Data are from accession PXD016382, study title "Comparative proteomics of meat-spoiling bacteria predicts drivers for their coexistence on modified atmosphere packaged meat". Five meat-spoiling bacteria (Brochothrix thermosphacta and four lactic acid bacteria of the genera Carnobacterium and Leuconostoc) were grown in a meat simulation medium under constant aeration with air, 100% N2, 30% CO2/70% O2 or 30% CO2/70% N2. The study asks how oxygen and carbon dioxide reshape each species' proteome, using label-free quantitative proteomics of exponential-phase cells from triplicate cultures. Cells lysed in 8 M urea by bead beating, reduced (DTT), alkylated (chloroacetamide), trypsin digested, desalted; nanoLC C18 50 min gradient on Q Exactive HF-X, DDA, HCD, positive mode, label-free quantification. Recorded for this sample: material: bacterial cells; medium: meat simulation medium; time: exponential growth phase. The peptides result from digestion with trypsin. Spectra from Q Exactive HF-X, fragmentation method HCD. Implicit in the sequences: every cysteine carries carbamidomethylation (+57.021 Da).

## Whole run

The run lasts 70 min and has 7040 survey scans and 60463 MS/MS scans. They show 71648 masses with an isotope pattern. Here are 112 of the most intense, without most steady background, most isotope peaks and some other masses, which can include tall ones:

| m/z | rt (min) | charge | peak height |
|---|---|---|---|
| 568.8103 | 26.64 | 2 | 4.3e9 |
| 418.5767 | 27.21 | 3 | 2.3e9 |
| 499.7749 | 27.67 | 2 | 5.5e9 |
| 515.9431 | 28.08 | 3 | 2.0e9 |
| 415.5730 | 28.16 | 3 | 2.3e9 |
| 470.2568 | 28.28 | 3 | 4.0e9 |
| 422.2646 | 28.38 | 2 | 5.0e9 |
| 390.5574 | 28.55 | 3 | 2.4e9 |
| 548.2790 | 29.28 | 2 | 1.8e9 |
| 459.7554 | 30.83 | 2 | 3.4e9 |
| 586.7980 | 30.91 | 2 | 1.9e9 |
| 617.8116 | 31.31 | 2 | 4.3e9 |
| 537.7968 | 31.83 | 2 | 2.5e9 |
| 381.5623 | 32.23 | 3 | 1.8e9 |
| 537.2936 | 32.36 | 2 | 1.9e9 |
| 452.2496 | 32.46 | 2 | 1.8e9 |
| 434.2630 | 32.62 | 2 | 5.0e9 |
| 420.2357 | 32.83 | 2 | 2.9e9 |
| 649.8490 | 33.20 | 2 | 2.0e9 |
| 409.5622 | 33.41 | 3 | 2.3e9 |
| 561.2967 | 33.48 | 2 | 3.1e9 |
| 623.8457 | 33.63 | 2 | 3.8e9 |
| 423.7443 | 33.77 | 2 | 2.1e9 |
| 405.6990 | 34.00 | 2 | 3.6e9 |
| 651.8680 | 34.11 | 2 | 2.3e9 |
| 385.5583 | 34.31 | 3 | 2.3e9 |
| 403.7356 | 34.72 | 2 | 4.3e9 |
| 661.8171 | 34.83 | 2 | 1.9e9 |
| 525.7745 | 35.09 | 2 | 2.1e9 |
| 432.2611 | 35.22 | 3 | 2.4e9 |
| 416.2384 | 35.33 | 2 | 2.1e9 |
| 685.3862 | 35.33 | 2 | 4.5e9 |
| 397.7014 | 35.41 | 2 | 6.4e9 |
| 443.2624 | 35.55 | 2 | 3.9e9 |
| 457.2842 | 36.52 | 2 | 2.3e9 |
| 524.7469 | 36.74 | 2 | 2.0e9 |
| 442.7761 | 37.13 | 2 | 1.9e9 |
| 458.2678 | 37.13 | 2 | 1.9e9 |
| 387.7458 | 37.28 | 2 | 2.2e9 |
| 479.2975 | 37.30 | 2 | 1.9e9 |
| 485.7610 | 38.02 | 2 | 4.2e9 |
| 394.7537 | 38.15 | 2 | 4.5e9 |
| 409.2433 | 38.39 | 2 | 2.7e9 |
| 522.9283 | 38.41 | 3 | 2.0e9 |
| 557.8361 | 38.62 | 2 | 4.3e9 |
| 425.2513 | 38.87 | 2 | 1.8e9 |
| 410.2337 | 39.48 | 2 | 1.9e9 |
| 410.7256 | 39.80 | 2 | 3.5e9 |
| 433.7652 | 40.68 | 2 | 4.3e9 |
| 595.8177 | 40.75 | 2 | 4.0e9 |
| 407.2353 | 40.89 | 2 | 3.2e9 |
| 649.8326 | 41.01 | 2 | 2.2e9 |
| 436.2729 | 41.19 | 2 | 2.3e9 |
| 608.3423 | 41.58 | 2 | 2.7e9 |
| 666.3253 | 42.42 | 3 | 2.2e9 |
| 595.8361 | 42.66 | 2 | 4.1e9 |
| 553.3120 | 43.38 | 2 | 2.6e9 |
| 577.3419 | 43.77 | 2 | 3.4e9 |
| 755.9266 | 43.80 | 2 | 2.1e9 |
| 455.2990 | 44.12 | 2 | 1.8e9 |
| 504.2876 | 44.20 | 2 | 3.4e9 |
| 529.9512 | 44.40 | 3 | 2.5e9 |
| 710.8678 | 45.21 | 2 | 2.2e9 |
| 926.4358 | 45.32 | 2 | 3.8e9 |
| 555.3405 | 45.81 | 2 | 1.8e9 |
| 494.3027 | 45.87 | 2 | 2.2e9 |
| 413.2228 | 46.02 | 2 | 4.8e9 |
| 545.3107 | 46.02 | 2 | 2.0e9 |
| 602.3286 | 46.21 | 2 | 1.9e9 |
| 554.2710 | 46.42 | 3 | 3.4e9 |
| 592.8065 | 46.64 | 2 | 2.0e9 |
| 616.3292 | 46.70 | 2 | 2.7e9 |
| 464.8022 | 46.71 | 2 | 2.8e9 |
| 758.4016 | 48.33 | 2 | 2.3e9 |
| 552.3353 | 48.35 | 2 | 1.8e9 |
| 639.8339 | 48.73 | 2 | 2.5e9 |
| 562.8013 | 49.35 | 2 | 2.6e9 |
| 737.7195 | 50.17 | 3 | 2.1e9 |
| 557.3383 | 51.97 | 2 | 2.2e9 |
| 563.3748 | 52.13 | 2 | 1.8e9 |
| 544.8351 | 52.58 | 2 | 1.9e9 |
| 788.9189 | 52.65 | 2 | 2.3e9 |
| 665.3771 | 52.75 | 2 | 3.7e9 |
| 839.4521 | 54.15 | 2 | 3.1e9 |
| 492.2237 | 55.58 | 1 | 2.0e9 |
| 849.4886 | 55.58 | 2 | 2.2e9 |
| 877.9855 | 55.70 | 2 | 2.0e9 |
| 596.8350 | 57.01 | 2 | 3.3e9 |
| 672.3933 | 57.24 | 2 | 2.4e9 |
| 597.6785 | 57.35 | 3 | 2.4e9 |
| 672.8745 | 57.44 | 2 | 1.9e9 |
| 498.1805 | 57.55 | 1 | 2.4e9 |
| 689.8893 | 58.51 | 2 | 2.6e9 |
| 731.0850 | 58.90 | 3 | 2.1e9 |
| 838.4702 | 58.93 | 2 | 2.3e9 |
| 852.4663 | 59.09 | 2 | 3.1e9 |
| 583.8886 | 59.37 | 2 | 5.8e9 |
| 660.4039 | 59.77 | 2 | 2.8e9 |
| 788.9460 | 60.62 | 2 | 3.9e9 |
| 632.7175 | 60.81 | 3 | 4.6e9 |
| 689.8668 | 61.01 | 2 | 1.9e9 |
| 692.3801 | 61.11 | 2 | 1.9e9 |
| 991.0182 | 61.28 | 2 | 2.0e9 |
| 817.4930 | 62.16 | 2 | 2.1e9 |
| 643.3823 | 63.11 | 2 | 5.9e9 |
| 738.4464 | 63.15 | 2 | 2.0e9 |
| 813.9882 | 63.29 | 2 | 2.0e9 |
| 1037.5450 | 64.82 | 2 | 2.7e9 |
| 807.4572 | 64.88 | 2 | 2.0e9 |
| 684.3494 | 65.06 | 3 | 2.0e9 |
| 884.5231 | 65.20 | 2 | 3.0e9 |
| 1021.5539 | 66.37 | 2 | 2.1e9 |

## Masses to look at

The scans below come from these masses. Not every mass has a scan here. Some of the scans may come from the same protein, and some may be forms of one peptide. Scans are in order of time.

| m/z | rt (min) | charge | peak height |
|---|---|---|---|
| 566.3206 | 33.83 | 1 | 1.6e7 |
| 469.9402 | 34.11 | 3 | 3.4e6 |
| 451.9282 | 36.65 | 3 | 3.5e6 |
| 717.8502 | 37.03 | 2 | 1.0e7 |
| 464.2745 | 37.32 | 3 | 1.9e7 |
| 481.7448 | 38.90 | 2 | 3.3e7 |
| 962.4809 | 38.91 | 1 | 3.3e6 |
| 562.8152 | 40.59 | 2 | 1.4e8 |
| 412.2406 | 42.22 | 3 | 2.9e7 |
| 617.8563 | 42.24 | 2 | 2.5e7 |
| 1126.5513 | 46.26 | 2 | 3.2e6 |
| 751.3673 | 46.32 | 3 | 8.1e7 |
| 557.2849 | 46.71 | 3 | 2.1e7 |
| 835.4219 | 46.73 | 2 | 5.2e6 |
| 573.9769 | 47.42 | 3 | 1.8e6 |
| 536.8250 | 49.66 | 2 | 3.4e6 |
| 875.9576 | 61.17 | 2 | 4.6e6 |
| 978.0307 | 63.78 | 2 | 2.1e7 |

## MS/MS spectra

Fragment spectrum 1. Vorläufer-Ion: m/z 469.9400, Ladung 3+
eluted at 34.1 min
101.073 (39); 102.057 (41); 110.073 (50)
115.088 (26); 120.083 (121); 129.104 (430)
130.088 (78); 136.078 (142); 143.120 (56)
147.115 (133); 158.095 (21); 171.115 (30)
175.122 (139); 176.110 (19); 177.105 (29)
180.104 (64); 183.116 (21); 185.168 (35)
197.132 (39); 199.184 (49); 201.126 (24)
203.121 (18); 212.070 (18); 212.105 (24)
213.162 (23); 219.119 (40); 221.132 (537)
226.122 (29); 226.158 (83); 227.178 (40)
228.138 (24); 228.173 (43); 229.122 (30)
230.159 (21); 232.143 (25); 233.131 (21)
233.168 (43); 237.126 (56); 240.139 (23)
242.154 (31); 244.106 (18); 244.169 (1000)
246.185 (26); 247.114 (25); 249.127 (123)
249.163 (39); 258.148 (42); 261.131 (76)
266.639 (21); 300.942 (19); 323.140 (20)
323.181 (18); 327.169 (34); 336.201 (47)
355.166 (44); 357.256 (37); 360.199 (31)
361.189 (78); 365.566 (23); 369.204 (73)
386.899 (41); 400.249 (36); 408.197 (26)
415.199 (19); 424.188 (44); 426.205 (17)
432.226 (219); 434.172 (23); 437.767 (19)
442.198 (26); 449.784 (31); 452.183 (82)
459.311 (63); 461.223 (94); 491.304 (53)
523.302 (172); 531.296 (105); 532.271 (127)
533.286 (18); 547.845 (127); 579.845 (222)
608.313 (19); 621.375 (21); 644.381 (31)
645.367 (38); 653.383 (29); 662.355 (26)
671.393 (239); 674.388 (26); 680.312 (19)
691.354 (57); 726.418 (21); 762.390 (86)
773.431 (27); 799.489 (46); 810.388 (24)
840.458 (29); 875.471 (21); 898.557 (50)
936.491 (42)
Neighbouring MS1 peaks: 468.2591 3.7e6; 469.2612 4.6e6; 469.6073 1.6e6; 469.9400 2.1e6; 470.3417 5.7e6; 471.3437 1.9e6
Fragment ions: {"175.122": "y1 +R", "459.311": "y4 +GVK", "230.159": "y4 2+", "671.393": "y6 +PD", "336.201": "y6 2+", "799.489": "y7 +K", "400.249": "y7 2+", "898.557": "y8 +V", "449.784": "y8 2+", "523.302": "y9 2+ +M[Oxidation]", "579.845": "y10 2+ +I", "386.899": "y10 3+", "653.383": "y11 2+ +F", "249.127": "b2 +TF", "158.095": "y1-NH3", "491.304": "y9-CH4SO 2+", "547.845": "y10-CH4SO 2+", "644.381": "y11-H2O 2+", "360.199": "b6-NH3 2+", "221.132": "a2", "120.083": "imm. F"}
Ranking:
1. TFIM[Oxidation]VKPDGVKR selected as M+1	almost certain, 99%

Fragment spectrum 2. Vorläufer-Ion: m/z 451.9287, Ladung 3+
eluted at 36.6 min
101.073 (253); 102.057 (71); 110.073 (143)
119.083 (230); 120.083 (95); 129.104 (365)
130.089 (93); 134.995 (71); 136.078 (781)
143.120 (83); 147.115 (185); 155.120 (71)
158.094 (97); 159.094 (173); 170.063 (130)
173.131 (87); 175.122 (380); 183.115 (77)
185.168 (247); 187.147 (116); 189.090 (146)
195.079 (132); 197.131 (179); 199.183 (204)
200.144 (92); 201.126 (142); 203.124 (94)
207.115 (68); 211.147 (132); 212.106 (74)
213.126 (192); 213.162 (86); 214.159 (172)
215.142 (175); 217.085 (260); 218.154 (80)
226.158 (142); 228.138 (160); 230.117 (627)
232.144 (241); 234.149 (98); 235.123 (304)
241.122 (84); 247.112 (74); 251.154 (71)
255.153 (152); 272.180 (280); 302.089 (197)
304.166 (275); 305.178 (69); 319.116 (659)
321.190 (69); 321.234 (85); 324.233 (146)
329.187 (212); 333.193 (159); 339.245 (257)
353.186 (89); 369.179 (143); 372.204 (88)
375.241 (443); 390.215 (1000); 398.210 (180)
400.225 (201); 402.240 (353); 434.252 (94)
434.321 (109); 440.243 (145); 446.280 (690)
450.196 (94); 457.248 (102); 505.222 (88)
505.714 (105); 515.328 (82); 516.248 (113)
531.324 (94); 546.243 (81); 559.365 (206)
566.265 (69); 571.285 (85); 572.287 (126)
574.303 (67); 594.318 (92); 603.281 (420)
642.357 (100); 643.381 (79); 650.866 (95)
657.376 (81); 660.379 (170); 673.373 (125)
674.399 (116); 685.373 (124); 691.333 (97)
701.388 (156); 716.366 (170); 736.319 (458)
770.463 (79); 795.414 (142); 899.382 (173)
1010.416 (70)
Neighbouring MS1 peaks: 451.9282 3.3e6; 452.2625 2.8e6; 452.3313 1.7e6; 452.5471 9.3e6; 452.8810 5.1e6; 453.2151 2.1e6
Fragment ions: {"175.122": "y1 +R", "375.241": "y3 +SI", "446.280": "y4 +A", "559.365": "y5 +L", "674.399": "y6 +D", "305.178": "b5 2+", "795.414": "b7 +AD", "398.210": "b7 2+", "158.094": "y1-NH3", "329.187": "y6-NH3 2+", "213.126": "b2-NH3", "232.144": "b4-NH3 2+", "102.057": "imm. E", "110.073": "imm. H"}
Ranking:
1. TKHLEADLASIR	highly likely, 90%

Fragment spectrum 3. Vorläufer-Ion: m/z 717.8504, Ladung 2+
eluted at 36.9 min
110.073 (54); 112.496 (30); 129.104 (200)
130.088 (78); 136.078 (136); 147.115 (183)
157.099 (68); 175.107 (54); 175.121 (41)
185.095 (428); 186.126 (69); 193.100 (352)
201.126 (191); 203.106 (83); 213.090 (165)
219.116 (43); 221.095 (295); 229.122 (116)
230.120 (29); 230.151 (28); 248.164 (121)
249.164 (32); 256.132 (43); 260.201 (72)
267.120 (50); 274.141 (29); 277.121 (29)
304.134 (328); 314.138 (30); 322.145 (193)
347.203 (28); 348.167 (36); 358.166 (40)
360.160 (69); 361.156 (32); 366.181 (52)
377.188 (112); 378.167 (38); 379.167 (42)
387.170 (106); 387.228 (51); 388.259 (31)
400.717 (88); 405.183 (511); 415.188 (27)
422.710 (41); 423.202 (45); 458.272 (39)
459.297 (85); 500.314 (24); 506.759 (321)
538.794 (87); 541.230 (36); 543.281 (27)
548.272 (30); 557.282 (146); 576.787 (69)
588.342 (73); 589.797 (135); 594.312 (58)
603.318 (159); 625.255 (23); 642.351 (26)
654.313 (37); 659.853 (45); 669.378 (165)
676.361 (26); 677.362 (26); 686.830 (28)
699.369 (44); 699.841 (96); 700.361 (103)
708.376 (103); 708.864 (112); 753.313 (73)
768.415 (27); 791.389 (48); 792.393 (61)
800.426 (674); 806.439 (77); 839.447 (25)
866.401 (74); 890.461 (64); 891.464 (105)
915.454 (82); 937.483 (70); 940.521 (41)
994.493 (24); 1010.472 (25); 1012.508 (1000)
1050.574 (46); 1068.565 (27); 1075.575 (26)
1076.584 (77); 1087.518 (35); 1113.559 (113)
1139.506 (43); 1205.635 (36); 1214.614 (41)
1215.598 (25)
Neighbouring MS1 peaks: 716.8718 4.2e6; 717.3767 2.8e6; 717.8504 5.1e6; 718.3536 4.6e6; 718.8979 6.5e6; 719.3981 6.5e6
Fragment ions: {"147.115": "y1 +K", "260.201": "y2 +I", "388.259": "y3 +Q", "459.297": "y4 +A", "588.342": "y5 +E", "800.426": "y7 +PD", "400.717": "y7 2+", "915.454": "y8 +D", "1012.508": "y9 +P", "506.759": "y9 2+", "1113.559": "y10 +T", "557.282": "y10 2+", "1214.614": "y11 +T", "221.095": "b2 +GY", "322.145": "b3 +T", "129.104": "y1-H2O", "130.088": "y1-NH3", "994.493": "y9-H2O", "548.272": "y10-H2O 2+", "304.134": "b3-H2O", "405.183": "b4-H2O", "193.100": "a2", "185.095": "int(PD-CO)", "203.106": "int(TT)", "213.090": "int(PD)", "314.138": "int(TPD)", "541.230": "int(PDEAQ)", "625.255": "int(PDPDEA)", "136.078": "imm. Y"}
Ranking:
1. GYTTPDPDEAQIK	almost certain, 99%
Probably mixed in: DLEGKVDAEEVTK/2 at m/z 716.87, with b2 229.122, y2 248.164, b3 358.166, b4 415.188, b5 543.281, b6 642.351, y6 676.361, y7 791.389, y8 890.461, y10 1075.575

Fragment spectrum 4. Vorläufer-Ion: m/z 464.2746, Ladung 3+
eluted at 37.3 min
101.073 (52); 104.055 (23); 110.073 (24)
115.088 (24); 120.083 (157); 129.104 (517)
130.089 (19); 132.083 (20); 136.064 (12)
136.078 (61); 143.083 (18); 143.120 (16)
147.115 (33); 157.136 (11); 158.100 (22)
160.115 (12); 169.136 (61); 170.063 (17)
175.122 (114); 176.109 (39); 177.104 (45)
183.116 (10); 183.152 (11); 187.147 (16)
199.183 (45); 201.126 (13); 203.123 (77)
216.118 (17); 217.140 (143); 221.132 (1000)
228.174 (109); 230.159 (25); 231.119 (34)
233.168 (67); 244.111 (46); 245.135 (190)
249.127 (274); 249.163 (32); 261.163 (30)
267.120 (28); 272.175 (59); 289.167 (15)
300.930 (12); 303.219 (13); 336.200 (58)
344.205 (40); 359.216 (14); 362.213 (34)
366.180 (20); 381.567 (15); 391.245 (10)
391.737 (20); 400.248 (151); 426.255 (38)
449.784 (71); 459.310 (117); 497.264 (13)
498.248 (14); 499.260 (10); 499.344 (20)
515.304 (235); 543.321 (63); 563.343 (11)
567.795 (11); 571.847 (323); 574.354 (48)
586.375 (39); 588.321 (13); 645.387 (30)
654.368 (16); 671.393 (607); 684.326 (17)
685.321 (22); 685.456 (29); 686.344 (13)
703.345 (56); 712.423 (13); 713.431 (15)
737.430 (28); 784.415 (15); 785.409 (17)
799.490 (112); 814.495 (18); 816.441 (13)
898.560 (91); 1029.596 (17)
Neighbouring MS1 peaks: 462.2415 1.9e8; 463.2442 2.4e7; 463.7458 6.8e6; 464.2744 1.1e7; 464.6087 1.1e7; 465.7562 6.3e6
Fragment ions: {"175.122": "y1 +R", "303.219": "y2 +K", "459.310": "y4 +GV", "230.159": "y4 2+", "671.393": "y6 +PD", "336.200": "y6 2+", "799.490": "y7 +K", "400.248": "y7 2+", "898.560": "y8 +V", "449.784": "y8 2+", "1029.596": "y9 +M", "515.304": "y9 2+", "571.847": "y10 2+ +I", "381.567": "y10 3+", "645.387": "y11 2+ +F", "249.127": "b2 +TF", "362.213": "b3 +I", "654.368": "y6-NH3", "391.245": "y7-H2O 2+", "391.737": "y7-NH3 2+", "231.119": "b2-H2O", "344.205": "b3-H2O", "221.132": "a2", "217.140": "int(IM-CO)", "228.174": "int(VK)", "233.168": "int(FI-CO)", "245.135": "int(IM)", "261.163": "int(FI)", "359.216": "int(MVK)", "104.055": "imm. M", "120.083": "imm. F"}
Ranking:
1. TFIMVKPDGVKR	almost certain, 99%

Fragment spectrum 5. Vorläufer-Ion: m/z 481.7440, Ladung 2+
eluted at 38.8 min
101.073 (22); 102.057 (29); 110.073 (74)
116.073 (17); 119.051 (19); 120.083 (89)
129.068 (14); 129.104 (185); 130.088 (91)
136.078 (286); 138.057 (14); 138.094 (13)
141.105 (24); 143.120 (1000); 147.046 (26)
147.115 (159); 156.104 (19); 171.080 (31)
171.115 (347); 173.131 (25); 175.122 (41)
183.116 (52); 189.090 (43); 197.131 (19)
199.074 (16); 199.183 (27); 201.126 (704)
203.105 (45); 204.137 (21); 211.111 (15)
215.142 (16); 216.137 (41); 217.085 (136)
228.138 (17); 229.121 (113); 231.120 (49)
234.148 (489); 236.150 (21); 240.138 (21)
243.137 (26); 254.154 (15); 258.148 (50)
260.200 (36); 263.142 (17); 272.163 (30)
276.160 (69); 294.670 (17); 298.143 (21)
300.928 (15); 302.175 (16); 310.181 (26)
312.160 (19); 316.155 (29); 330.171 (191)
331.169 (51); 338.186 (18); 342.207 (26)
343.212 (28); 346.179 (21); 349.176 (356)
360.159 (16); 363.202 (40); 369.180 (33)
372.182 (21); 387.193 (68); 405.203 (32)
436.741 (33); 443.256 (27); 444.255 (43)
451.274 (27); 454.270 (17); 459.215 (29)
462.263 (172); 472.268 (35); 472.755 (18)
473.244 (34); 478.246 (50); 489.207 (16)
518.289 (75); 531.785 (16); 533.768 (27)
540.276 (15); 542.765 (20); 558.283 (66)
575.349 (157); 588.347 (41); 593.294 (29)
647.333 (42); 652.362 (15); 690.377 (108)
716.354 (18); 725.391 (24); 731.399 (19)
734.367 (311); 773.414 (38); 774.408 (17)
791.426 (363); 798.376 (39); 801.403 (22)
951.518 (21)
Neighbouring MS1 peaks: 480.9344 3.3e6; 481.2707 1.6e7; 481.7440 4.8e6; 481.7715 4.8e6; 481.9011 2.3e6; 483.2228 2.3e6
Fragment ions: {"147.115": "y1 +K", "276.160": "y2 +E", "405.203": "y3 +E", "518.289": "y4 +L", "647.333": "y5 +E", "734.367": "y6 +S", "229.121": "b2 +DL", "316.155": "b3 +S", "558.283": "b5 +EL", "129.104": "y1-H2O", "130.088": "y1-NH3", "258.148": "y2-H2O", "387.193": "y3-H2O", "716.354": "y6-H2O", "211.111": "b2-H2O", "298.143": "b3-H2O", "540.276": "b5-H2O", "201.126": "a2", "312.160": "int(LSE-H2O)", "330.171": "int(LSE)", "372.182": "int(ELE)", "443.256": "int(LSEL)", "459.215": "int(SELE)", "102.057": "imm. E"}
Ranking:
1. DLSELEEK	almost certain, 99%

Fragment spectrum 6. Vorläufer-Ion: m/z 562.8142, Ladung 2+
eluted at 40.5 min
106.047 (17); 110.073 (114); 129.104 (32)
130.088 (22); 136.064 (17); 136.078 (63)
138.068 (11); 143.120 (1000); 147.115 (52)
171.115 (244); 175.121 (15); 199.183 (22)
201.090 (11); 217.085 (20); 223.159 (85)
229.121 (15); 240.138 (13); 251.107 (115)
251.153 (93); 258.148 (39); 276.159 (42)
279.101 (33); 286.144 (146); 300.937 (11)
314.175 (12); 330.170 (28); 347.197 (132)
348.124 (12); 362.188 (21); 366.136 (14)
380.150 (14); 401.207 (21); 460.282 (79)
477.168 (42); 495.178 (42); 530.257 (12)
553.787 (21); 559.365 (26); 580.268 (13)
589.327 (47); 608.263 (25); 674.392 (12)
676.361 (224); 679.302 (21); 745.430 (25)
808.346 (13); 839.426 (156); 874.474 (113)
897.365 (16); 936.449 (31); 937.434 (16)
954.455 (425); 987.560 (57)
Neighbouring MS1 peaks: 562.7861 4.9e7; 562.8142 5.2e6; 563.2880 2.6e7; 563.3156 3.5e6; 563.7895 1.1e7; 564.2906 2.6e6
Relative to scan 2, the neutral mass is about 229.15 Da lighter. The peaks in common include that scan's y1, y5 and y6.
Fragment ions: {"175.121": "y1 +R", "559.365": "y5", "674.392": "y6 +D", "745.430": "y7 +A", "874.474": "y8 +E", "987.560": "y9 +L", "251.153": "b2 +HL", "362.188": "b3-H2O", "223.159": "a2", "110.073": "imm. H"}
Ranking:
1. HLEADLASIR	highly likely, 90%

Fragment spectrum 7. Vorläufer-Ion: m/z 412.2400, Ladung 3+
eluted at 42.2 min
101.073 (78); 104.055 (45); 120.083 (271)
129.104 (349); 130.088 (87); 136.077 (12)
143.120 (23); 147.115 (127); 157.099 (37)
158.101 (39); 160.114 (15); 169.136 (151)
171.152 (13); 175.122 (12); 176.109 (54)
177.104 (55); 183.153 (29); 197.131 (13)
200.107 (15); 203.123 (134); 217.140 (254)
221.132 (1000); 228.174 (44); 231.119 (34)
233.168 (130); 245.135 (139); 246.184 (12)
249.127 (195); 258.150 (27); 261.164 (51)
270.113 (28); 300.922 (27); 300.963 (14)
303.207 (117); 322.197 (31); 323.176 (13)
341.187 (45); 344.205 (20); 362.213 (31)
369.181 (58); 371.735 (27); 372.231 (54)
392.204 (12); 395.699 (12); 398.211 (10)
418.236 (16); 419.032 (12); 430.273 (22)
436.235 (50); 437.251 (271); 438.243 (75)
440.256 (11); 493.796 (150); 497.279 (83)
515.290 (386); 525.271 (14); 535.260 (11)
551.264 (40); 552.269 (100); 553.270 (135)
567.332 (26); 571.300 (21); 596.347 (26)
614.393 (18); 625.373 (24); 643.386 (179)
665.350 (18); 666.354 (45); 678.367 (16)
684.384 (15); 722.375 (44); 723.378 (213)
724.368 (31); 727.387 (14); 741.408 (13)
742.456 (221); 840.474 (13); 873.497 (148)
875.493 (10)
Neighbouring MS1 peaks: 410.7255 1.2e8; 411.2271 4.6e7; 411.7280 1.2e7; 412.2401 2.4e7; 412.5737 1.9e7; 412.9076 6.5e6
Against scan 4, the neutral mass is about 156.10 Da lighter. Recurring here: that scan's b2 and b3. Moved by the same mass, divided by the ion's charge: scan 4's y2 to 147.115 (y1 here), y4 to 303.207 (y3 here), y6 to 515.290 (y5 here), y6 2+ to 258.150 (y5 2+ here), y7 to 643.386 (y6 here).
Fragment ions: {"147.115": "y1 +K", "246.184": "y2 +V", "303.207": "y3 +G", "418.236": "y4 +D", "515.290": "y5 +P", "258.150": "y5 2+", "643.386": "y6 +K", "322.197": "y6 2+", "742.456": "y7 +V", "371.735": "y7 2+", "873.497": "y8 +M", "437.251": "y8 2+", "493.796": "y9 2+ +I", "567.332": "y10 2+ +F", "249.127": "b2 +TF", "362.213": "b3 +I", "129.104": "y1-H2O", "130.088": "y1-NH3", "228.174": "y2-H2O", "497.279": "y5-H2O", "625.373": "y6-H2O", "231.119": "b2-H2O", "344.205": "b3-H2O", "221.132": "a2", "157.099": "int(GV)", "217.140": "int(IM-CO)", "233.168": "int(FI-CO)", "245.135": "int(IM)", "261.164": "int(FI)", "270.113": "int(PDG)", "341.187": "int(KPD)", "369.181": "int(PDGV)", "392.204": "int(FIM)", "398.211": "int(KPDG)", "440.256": "int(VKPD)", "104.055": "imm. M", "120.083": "imm. F"}
Ranking:
1. TFIMVKPDGVK	almost certain, 99%

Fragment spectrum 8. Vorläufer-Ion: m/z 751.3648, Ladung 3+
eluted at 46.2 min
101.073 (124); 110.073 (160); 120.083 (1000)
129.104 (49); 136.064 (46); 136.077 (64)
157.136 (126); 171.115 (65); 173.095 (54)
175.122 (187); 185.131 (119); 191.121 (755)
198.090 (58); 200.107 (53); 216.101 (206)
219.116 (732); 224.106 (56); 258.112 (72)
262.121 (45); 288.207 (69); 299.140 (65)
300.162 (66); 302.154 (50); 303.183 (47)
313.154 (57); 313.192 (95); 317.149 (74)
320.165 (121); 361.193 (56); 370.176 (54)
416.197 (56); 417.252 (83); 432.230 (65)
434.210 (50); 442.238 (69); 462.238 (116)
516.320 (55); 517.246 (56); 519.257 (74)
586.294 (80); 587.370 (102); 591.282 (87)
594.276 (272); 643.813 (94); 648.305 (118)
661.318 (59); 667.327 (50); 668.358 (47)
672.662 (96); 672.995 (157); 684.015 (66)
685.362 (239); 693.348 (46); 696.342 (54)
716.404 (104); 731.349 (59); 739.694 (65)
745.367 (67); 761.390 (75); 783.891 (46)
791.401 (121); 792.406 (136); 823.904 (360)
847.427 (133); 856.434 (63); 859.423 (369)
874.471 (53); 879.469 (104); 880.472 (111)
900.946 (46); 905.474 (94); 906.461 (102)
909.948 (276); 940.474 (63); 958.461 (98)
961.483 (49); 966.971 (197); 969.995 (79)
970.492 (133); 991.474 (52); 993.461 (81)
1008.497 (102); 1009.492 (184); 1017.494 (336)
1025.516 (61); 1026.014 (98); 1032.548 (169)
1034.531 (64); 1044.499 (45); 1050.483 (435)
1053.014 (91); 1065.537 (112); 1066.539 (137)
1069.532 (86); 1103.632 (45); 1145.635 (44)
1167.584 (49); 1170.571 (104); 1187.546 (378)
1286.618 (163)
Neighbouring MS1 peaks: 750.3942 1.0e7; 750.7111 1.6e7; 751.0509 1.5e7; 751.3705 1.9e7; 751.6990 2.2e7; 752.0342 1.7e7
Fragment ions: {"175.122": "y1 +R", "462.238": "y4 +SAE", "591.282": "y5 +E", "791.401": "y7 +SL", "993.461": "y9 +SD", "1050.483": "y10 +G", "1187.546": "y11 +H", "594.276": "y11 2+", "1286.618": "y12 +V", "643.813": "y12 2+", "693.348": "y13 2+ +V", "823.904": "y15 2+ +FN", "859.423": "y16 2+ +A", "909.948": "y17 2+ +T", "966.971": "y18 2+ +N", "1017.494": "y19 2+ +T", "1053.014": "y20 2+ +A", "219.116": "b2 +FA", "320.165": "b3 +T", "434.210": "b4 +N", "731.349": "b14 2+", "900.946": "y17-H2O 2+", "958.461": "y18-NH3 2+", "1008.497": "y19-H2O 2+", "1044.499": "y20-NH3 2+", "302.154": "b3-H2O", "416.197": "b4-H2O", "517.246": "b5-H2O", "191.121": "a2", "745.367": "prec-H2O 3+", "173.095": "int(AT)", "198.090": "int(TN-H2O)", "216.101": "int(TN)", "262.121": "int(FN)", "299.140": "int(TNT-H2O)", "317.149": "int(TNT)", "361.193": "int(FNV)", "432.230": "int(AFNV)", "110.073": "imm. H", "120.083": "imm. F"}
Ranking:
1. FATNTAFNVVHGSDSLESAER	highly likely, 90%
Probably mixed in: LAQEVQGNEHISALIESEQR/3 at m/z 751.05, with b2 185.131, y2 303.183, b3 313.192, b4 442.238, y4 519.257, y5 648.305, y6 761.390, y7 874.471, y9 1032.548, y10 1145.635

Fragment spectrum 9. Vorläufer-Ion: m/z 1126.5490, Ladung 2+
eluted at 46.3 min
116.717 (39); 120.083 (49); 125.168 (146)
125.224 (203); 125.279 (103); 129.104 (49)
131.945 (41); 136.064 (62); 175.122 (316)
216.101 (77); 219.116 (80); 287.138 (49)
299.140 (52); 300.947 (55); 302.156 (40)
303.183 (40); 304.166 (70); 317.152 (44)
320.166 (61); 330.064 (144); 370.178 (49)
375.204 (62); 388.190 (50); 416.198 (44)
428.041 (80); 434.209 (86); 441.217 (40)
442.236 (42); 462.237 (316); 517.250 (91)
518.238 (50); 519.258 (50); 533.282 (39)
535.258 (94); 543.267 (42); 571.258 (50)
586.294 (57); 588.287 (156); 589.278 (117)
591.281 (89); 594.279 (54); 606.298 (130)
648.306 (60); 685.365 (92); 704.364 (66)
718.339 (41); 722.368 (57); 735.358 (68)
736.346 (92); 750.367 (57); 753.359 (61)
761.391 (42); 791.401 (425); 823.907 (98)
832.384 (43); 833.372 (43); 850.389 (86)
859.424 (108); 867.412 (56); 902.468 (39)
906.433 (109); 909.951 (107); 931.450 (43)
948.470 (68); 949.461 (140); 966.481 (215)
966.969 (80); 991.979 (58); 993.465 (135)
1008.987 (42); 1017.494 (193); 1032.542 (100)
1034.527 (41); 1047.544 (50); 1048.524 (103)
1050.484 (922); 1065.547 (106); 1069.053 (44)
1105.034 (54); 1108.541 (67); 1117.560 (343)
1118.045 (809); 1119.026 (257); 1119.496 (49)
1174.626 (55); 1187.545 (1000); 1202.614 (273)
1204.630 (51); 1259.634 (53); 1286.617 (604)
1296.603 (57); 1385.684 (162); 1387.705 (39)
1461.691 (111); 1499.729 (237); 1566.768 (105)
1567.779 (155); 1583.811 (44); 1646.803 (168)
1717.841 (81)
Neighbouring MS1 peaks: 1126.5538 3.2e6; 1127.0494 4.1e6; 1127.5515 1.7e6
The same neutral mass as scan 8, at another charge and at about the same time. Recurring here: scan 8's y11, y11 2+, y12, y15 2+, y16 2+, y17 2+, y18 2+ and y19 2+.
Fragment ions: {"175.122": "y1 +R", "304.166": "y2 +E", "375.204": "y3 +A", "462.237": "y4 +S", "591.281": "y5 +E", "704.364": "y6 +L", "791.401": "y7 +S", "906.433": "y8 +D", "993.465": "y9 +S", "1050.484": "y10 +G", "1187.545": "y11 +H", "594.279": "y11 2+", "1286.617": "y12 +V", "1385.684": "y13 +V", "1499.729": "y14 +N", "750.367": "y14 2+", "1646.803": "y15 +F", "823.907": "y15 2+", "1717.841": "y16 +A", "859.424": "y16 2+", "909.951": "y17 2+ +T", "966.969": "y18 2+ +N", "1017.494": "y19 2+ +T", "219.116": "b2 +FA", "320.166": "b3 +T", "434.209": "b4 +N", "535.258": "b5 +T", "606.298": "b6 +A", "867.412": "b8 +FN", "966.481": "b9 +V", "1065.547": "b10 +V", "1202.614": "b11 +H", "1259.634": "b12 +G", "1461.691": "b14 +SD", "287.138": "y2-NH3", "1008.987": "y19-NH3 2+", "302.156": "b3-H2O", "416.198": "b4-H2O", "517.250": "b5-H2O", "588.287": "b6-H2O", "735.358": "b7-H2O", "736.346": "b7-NH3", "850.389": "b8-NH3", "948.470": "b9-H2O", "949.461": "b9-NH3", "1047.544": "b10-H2O", "1048.524": "b10-NH3", "1118.045": "prec-NH3 2+", "216.101": "int(TN)", "299.140": "int(TNT-H2O)", "317.152": "int(TNT)", "388.190": "int(ATNT)", "120.083": "imm. F"}
Ranking:
1. FATNTAFNVVHGSDSLESAER	almost certain, 99%

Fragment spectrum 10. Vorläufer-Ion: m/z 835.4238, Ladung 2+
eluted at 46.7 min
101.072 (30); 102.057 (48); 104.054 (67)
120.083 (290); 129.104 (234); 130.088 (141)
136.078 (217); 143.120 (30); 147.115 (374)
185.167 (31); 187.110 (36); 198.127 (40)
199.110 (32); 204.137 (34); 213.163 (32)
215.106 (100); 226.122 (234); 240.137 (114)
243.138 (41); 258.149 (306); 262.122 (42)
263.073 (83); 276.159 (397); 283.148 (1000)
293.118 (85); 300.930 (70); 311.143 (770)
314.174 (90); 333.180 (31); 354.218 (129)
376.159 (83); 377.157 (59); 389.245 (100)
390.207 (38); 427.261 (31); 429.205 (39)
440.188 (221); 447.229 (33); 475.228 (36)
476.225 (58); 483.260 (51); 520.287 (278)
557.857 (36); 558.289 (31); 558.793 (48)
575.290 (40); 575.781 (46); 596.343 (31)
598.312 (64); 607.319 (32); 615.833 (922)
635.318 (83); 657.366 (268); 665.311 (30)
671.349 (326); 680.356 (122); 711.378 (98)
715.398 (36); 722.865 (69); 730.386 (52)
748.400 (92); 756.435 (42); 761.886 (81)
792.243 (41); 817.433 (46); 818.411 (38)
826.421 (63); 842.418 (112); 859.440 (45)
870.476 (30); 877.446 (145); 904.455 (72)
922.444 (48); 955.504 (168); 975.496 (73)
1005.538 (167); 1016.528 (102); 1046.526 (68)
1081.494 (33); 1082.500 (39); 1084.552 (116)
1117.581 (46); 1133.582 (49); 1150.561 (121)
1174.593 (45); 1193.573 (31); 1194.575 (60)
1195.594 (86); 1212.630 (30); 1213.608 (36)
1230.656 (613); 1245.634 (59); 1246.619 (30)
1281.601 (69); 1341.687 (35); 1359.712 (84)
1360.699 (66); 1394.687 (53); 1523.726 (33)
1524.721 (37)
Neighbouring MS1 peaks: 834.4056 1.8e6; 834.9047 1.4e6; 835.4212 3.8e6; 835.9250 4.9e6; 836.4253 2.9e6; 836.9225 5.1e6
Fragment ions: {"147.115": "y1 +K", "276.159": "y2 +E", "389.245": "y3 +I", "520.287": "y4 +M", "635.318": "y5 +D", "748.400": "y6 +L", "877.446": "y7 +E", "1005.538": "y8 +K", "1230.656": "y10 +PQ", "615.833": "y10 2+", "1359.712": "y11 +E", "680.356": "y11 2+", "761.886": "y12 2+ +Y", "311.143": "b2 +FY", "440.188": "b3 +E", "922.444": "b7", "1150.561": "b9 +LD", "575.781": "b9 2+", "1281.601": "b10 +M", "1394.687": "b11 +I", "1523.726": "b12 +E", "129.104": "y1-H2O", "130.088": "y1-NH3", "258.149": "y2-H2O", "730.386": "y6-H2O", "859.440": "y7-H2O", "558.793": "y9-NH3 2+", "607.319": "y10-NH3 2+", "1341.687": "y11-H2O", "671.349": "y11-H2O 2+", "283.148": "a2", "826.421": "prec-H2O 2+", "198.127": "int(PQ-CO)", "226.122": "int(PQ)", "243.138": "int(EL)", "293.118": "int(YE)", "354.218": "int(PQK)", "483.260": "int(EPQK)", "711.378": "int(PQKELD)", "101.072": "imm. Q", "102.057": "imm. E", "104.054": "imm. M", "120.083": "imm. F", "136.078": "imm. Y", "1524.721": "b12 13C"}
Ranking:
1. FYEPQKELDMIEK	almost certain, 99%

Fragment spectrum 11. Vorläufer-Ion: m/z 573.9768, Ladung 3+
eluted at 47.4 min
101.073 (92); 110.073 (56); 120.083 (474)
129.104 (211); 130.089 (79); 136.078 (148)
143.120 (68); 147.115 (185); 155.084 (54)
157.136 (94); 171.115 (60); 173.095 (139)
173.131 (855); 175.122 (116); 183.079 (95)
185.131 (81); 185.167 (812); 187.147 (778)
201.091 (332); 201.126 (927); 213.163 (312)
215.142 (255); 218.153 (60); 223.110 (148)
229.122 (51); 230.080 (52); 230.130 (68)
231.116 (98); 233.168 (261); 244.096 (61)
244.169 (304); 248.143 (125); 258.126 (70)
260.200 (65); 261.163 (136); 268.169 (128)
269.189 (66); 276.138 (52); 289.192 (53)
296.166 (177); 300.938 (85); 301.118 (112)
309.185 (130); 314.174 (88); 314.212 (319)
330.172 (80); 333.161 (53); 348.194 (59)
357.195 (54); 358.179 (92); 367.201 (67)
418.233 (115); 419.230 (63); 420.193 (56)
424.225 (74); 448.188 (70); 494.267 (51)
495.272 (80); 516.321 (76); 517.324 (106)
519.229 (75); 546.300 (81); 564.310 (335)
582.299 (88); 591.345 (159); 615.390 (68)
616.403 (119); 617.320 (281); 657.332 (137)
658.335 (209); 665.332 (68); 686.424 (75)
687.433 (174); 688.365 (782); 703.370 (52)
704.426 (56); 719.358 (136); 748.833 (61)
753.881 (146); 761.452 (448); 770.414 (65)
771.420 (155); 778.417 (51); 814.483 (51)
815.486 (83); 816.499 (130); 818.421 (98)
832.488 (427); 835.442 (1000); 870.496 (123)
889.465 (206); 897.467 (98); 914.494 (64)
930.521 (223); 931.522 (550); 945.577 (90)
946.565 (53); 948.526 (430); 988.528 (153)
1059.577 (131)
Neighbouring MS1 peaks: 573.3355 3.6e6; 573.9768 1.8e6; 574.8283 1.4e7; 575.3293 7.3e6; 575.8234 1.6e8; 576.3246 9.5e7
Fragment ions: {"147.115": "y1 +K", "261.163": "y2 +N", "348.194": "y3 +S", "419.230": "y4 +A", "582.299": "y5 +Y", "719.358": "y6 +H", "818.421": "y7 +V", "889.465": "y8 +A", "988.528": "y9 +V", "1059.577": "y10 +A", "753.881": "y14 2+", "213.163": "b2 +LV", "129.104": "y1-H2O", "130.089": "y1-NH3", "495.272": "b5-H2O", "185.167": "a2", "110.073": "imm. H", "120.083": "imm. F", "136.078": "imm. Y"}
Ranking:
1. LVADNFAVAVHYASNK selected as M+1	almost certain, 99%

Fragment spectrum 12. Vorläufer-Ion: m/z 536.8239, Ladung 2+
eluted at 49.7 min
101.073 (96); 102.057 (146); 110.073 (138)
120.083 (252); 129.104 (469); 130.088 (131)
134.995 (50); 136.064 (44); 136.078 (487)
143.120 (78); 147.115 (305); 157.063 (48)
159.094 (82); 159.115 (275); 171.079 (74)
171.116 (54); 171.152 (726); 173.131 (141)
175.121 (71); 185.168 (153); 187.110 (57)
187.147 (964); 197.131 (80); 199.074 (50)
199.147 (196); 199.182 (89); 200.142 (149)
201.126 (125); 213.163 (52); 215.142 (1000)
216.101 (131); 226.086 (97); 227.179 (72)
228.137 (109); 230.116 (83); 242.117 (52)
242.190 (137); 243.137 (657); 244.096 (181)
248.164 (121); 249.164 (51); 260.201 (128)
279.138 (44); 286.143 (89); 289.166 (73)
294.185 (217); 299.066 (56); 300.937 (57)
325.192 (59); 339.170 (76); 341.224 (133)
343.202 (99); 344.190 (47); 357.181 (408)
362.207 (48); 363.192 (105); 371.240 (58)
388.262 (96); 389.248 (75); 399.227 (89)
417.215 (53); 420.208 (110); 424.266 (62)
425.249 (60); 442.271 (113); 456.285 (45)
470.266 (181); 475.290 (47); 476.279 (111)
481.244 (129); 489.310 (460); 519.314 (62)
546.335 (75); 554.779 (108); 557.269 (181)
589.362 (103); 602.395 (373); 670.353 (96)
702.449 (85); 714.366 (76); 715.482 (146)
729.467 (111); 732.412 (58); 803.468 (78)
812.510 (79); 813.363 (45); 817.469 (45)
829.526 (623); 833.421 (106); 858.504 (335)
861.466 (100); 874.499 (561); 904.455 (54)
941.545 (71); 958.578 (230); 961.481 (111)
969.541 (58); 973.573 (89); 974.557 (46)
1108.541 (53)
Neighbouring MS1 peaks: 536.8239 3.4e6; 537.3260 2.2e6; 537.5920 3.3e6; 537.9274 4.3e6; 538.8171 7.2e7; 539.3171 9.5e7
Fragment ions: {"147.115": "y1 +K", "248.164": "y2 +T", "363.192": "y3 +D", "476.279": "y4 +L", "589.362": "y5 +L", "702.449": "y6 +I", "874.499": "y8 +GD", "973.573": "y9 +V", "199.147": "b2 +VV", "129.104": "y1-H2O", "130.088": "y1-NH3", "171.152": "a2"}
Ranking:
1. VVGDILLDTK	almost certain, 99%
Probably mixed in: NETSAFGAYLHMGGR/3 at m/z 537.59, with y1 175.121, b2 244.096, y3 289.166, y4 420.208, y5 557.269, y6 670.353, y7 833.421, y8 904.455, y9 961.481

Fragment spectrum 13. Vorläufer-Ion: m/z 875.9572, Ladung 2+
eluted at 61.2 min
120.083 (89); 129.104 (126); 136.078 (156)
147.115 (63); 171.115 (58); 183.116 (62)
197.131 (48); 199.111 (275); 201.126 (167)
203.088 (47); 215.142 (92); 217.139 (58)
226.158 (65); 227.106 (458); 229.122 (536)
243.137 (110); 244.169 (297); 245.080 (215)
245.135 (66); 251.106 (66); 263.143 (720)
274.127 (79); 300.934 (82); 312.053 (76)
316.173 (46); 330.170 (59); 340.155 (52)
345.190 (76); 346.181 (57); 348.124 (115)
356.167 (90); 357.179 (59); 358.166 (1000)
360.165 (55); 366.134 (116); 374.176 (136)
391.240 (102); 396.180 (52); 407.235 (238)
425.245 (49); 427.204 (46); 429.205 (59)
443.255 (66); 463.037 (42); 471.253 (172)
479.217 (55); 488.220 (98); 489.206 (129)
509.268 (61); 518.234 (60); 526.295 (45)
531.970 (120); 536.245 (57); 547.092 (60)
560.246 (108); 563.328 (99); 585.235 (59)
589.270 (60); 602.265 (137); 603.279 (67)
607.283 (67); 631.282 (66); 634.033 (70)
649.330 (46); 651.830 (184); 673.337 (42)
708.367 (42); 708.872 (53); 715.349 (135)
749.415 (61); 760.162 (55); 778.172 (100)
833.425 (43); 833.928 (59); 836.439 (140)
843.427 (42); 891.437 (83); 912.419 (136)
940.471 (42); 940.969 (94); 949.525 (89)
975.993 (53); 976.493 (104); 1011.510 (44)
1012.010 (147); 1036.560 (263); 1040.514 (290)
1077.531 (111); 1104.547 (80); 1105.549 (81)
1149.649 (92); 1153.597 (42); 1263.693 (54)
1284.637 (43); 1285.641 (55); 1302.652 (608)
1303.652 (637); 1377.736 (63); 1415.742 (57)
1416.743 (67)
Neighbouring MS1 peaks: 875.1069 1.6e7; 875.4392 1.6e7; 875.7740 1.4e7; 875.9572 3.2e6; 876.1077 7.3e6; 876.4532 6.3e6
Fragment ions: none
Ranking: unknown

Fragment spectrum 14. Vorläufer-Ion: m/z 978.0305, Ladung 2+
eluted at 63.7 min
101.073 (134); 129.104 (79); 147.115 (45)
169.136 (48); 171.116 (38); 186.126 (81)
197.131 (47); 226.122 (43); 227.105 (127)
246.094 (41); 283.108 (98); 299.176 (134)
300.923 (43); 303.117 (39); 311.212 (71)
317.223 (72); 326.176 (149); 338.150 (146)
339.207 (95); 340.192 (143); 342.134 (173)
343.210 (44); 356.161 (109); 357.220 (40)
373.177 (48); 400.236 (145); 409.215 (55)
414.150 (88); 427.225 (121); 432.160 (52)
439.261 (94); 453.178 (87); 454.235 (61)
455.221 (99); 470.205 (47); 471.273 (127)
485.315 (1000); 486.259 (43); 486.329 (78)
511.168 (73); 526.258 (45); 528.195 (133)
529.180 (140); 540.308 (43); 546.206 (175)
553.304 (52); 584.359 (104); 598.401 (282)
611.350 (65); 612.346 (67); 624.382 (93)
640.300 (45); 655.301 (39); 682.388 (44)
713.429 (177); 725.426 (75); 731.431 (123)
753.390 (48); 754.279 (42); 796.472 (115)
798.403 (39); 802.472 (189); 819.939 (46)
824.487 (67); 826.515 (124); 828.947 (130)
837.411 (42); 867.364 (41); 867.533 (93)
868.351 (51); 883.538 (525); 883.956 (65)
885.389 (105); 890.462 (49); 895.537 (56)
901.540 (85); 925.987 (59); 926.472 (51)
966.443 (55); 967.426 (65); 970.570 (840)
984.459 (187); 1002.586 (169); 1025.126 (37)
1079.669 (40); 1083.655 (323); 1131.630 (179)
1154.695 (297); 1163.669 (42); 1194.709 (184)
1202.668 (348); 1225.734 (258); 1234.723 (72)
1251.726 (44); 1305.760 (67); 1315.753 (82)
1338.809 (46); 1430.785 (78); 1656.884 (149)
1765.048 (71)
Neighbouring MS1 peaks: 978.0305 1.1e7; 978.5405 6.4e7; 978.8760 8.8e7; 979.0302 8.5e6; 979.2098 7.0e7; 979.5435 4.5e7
Fragment ions: {"343.210": "y3 +PAR", "400.236": "y4 +G", "471.273": "y5 +A", "584.359": "y6 +L", "731.431": "y7 +F", "802.472": "y8 +A", "901.540": "y9 +V", "1002.586": "y10 +T", "1131.630": "y11 +E", "1202.668": "y12 +A", "1315.753": "y13 +I", "1430.785": "y14 +D", "1656.884": "y16 +PE", "828.947": "y16 2+", "171.116": "b2 +LG", "299.176": "b3 +Q", "640.300": "b6 +PED", "753.390": "b7 +I", "819.939": "y16-H2O 2+", "226.122": "int(AGP)", "339.207": "int(LAGP)", "342.134": "int(PED)", "455.221": "int(PEDI)", "526.258": "int(PEDIA)", "655.301": "int(PEDIAE)", "101.073": "imm. Q"}
Ranking:
1. LGQPEDIAETVAFLAGPAR	almost certain, 99%

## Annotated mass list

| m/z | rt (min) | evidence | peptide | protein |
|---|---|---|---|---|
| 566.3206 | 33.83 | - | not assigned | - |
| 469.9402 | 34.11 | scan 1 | TFIM[Oxidation]VKPDGVKR selected as M+1 | ndk |
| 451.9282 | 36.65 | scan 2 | TKHLEADLASIR | ndk |
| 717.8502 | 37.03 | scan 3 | GYTTPDPDEAQIK | fruR |
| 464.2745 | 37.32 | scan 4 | TFIMVKPDGVKR | ndk |
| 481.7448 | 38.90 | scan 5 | DLSELEEK | fruR |
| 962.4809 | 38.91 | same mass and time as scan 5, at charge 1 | DLSELEEK | fruR |
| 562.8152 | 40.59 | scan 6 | HLEADLASIR | ndk |
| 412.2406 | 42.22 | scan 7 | TFIMVKPDGVK | ndk |
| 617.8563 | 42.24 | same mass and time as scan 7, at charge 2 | TFIMVKPDGVK | ndk |
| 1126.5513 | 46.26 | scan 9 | FATNTAFNVVHGSDSLESAER | a variant or close relative of ndk |
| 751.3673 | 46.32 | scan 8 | FATNTAFNVVHGSDSLESAER | a variant or close relative of ndk |
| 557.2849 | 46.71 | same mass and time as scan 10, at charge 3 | FYEPQKELDMIEK | fruR |
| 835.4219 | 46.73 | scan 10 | FYEPQKELDMIEK | fruR |
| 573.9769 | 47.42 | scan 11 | LVADNFAVAVHYASNK selected as M+1 | 3-ketoacyl-ACP reductase (A0A1D2LYM8) |
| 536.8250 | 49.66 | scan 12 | VVGDILLDTK | tcyJ |
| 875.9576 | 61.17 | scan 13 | not assigned | - |
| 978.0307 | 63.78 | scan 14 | LGQPEDIAETVAFLAGPAR | 3-ketoacyl-ACP reductase (A0A1D2LYM8) |

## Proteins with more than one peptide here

- Scans 1, 2, 4, 6, 7, 8 and 9: 5 peptides of Nucleoside diphosphate kinase (ndk, A0A2X0RLA0) or of its close relatives.
- Scans 3, 5 and 10: 3 peptides of DeoR/GlpR transcriptional regulator (fruR, A0A1D2KVH2). These scans cover residues 39-46, 59-71 and 179-191 of its 248 residues.
- Scans 11 and 14: 2 peptides of 3-ketoacyl-ACP reductase (BTBSAS_20121, A0A1D2LYM8). These scans cover residues 28-43 and 215-233 of its 247 residues.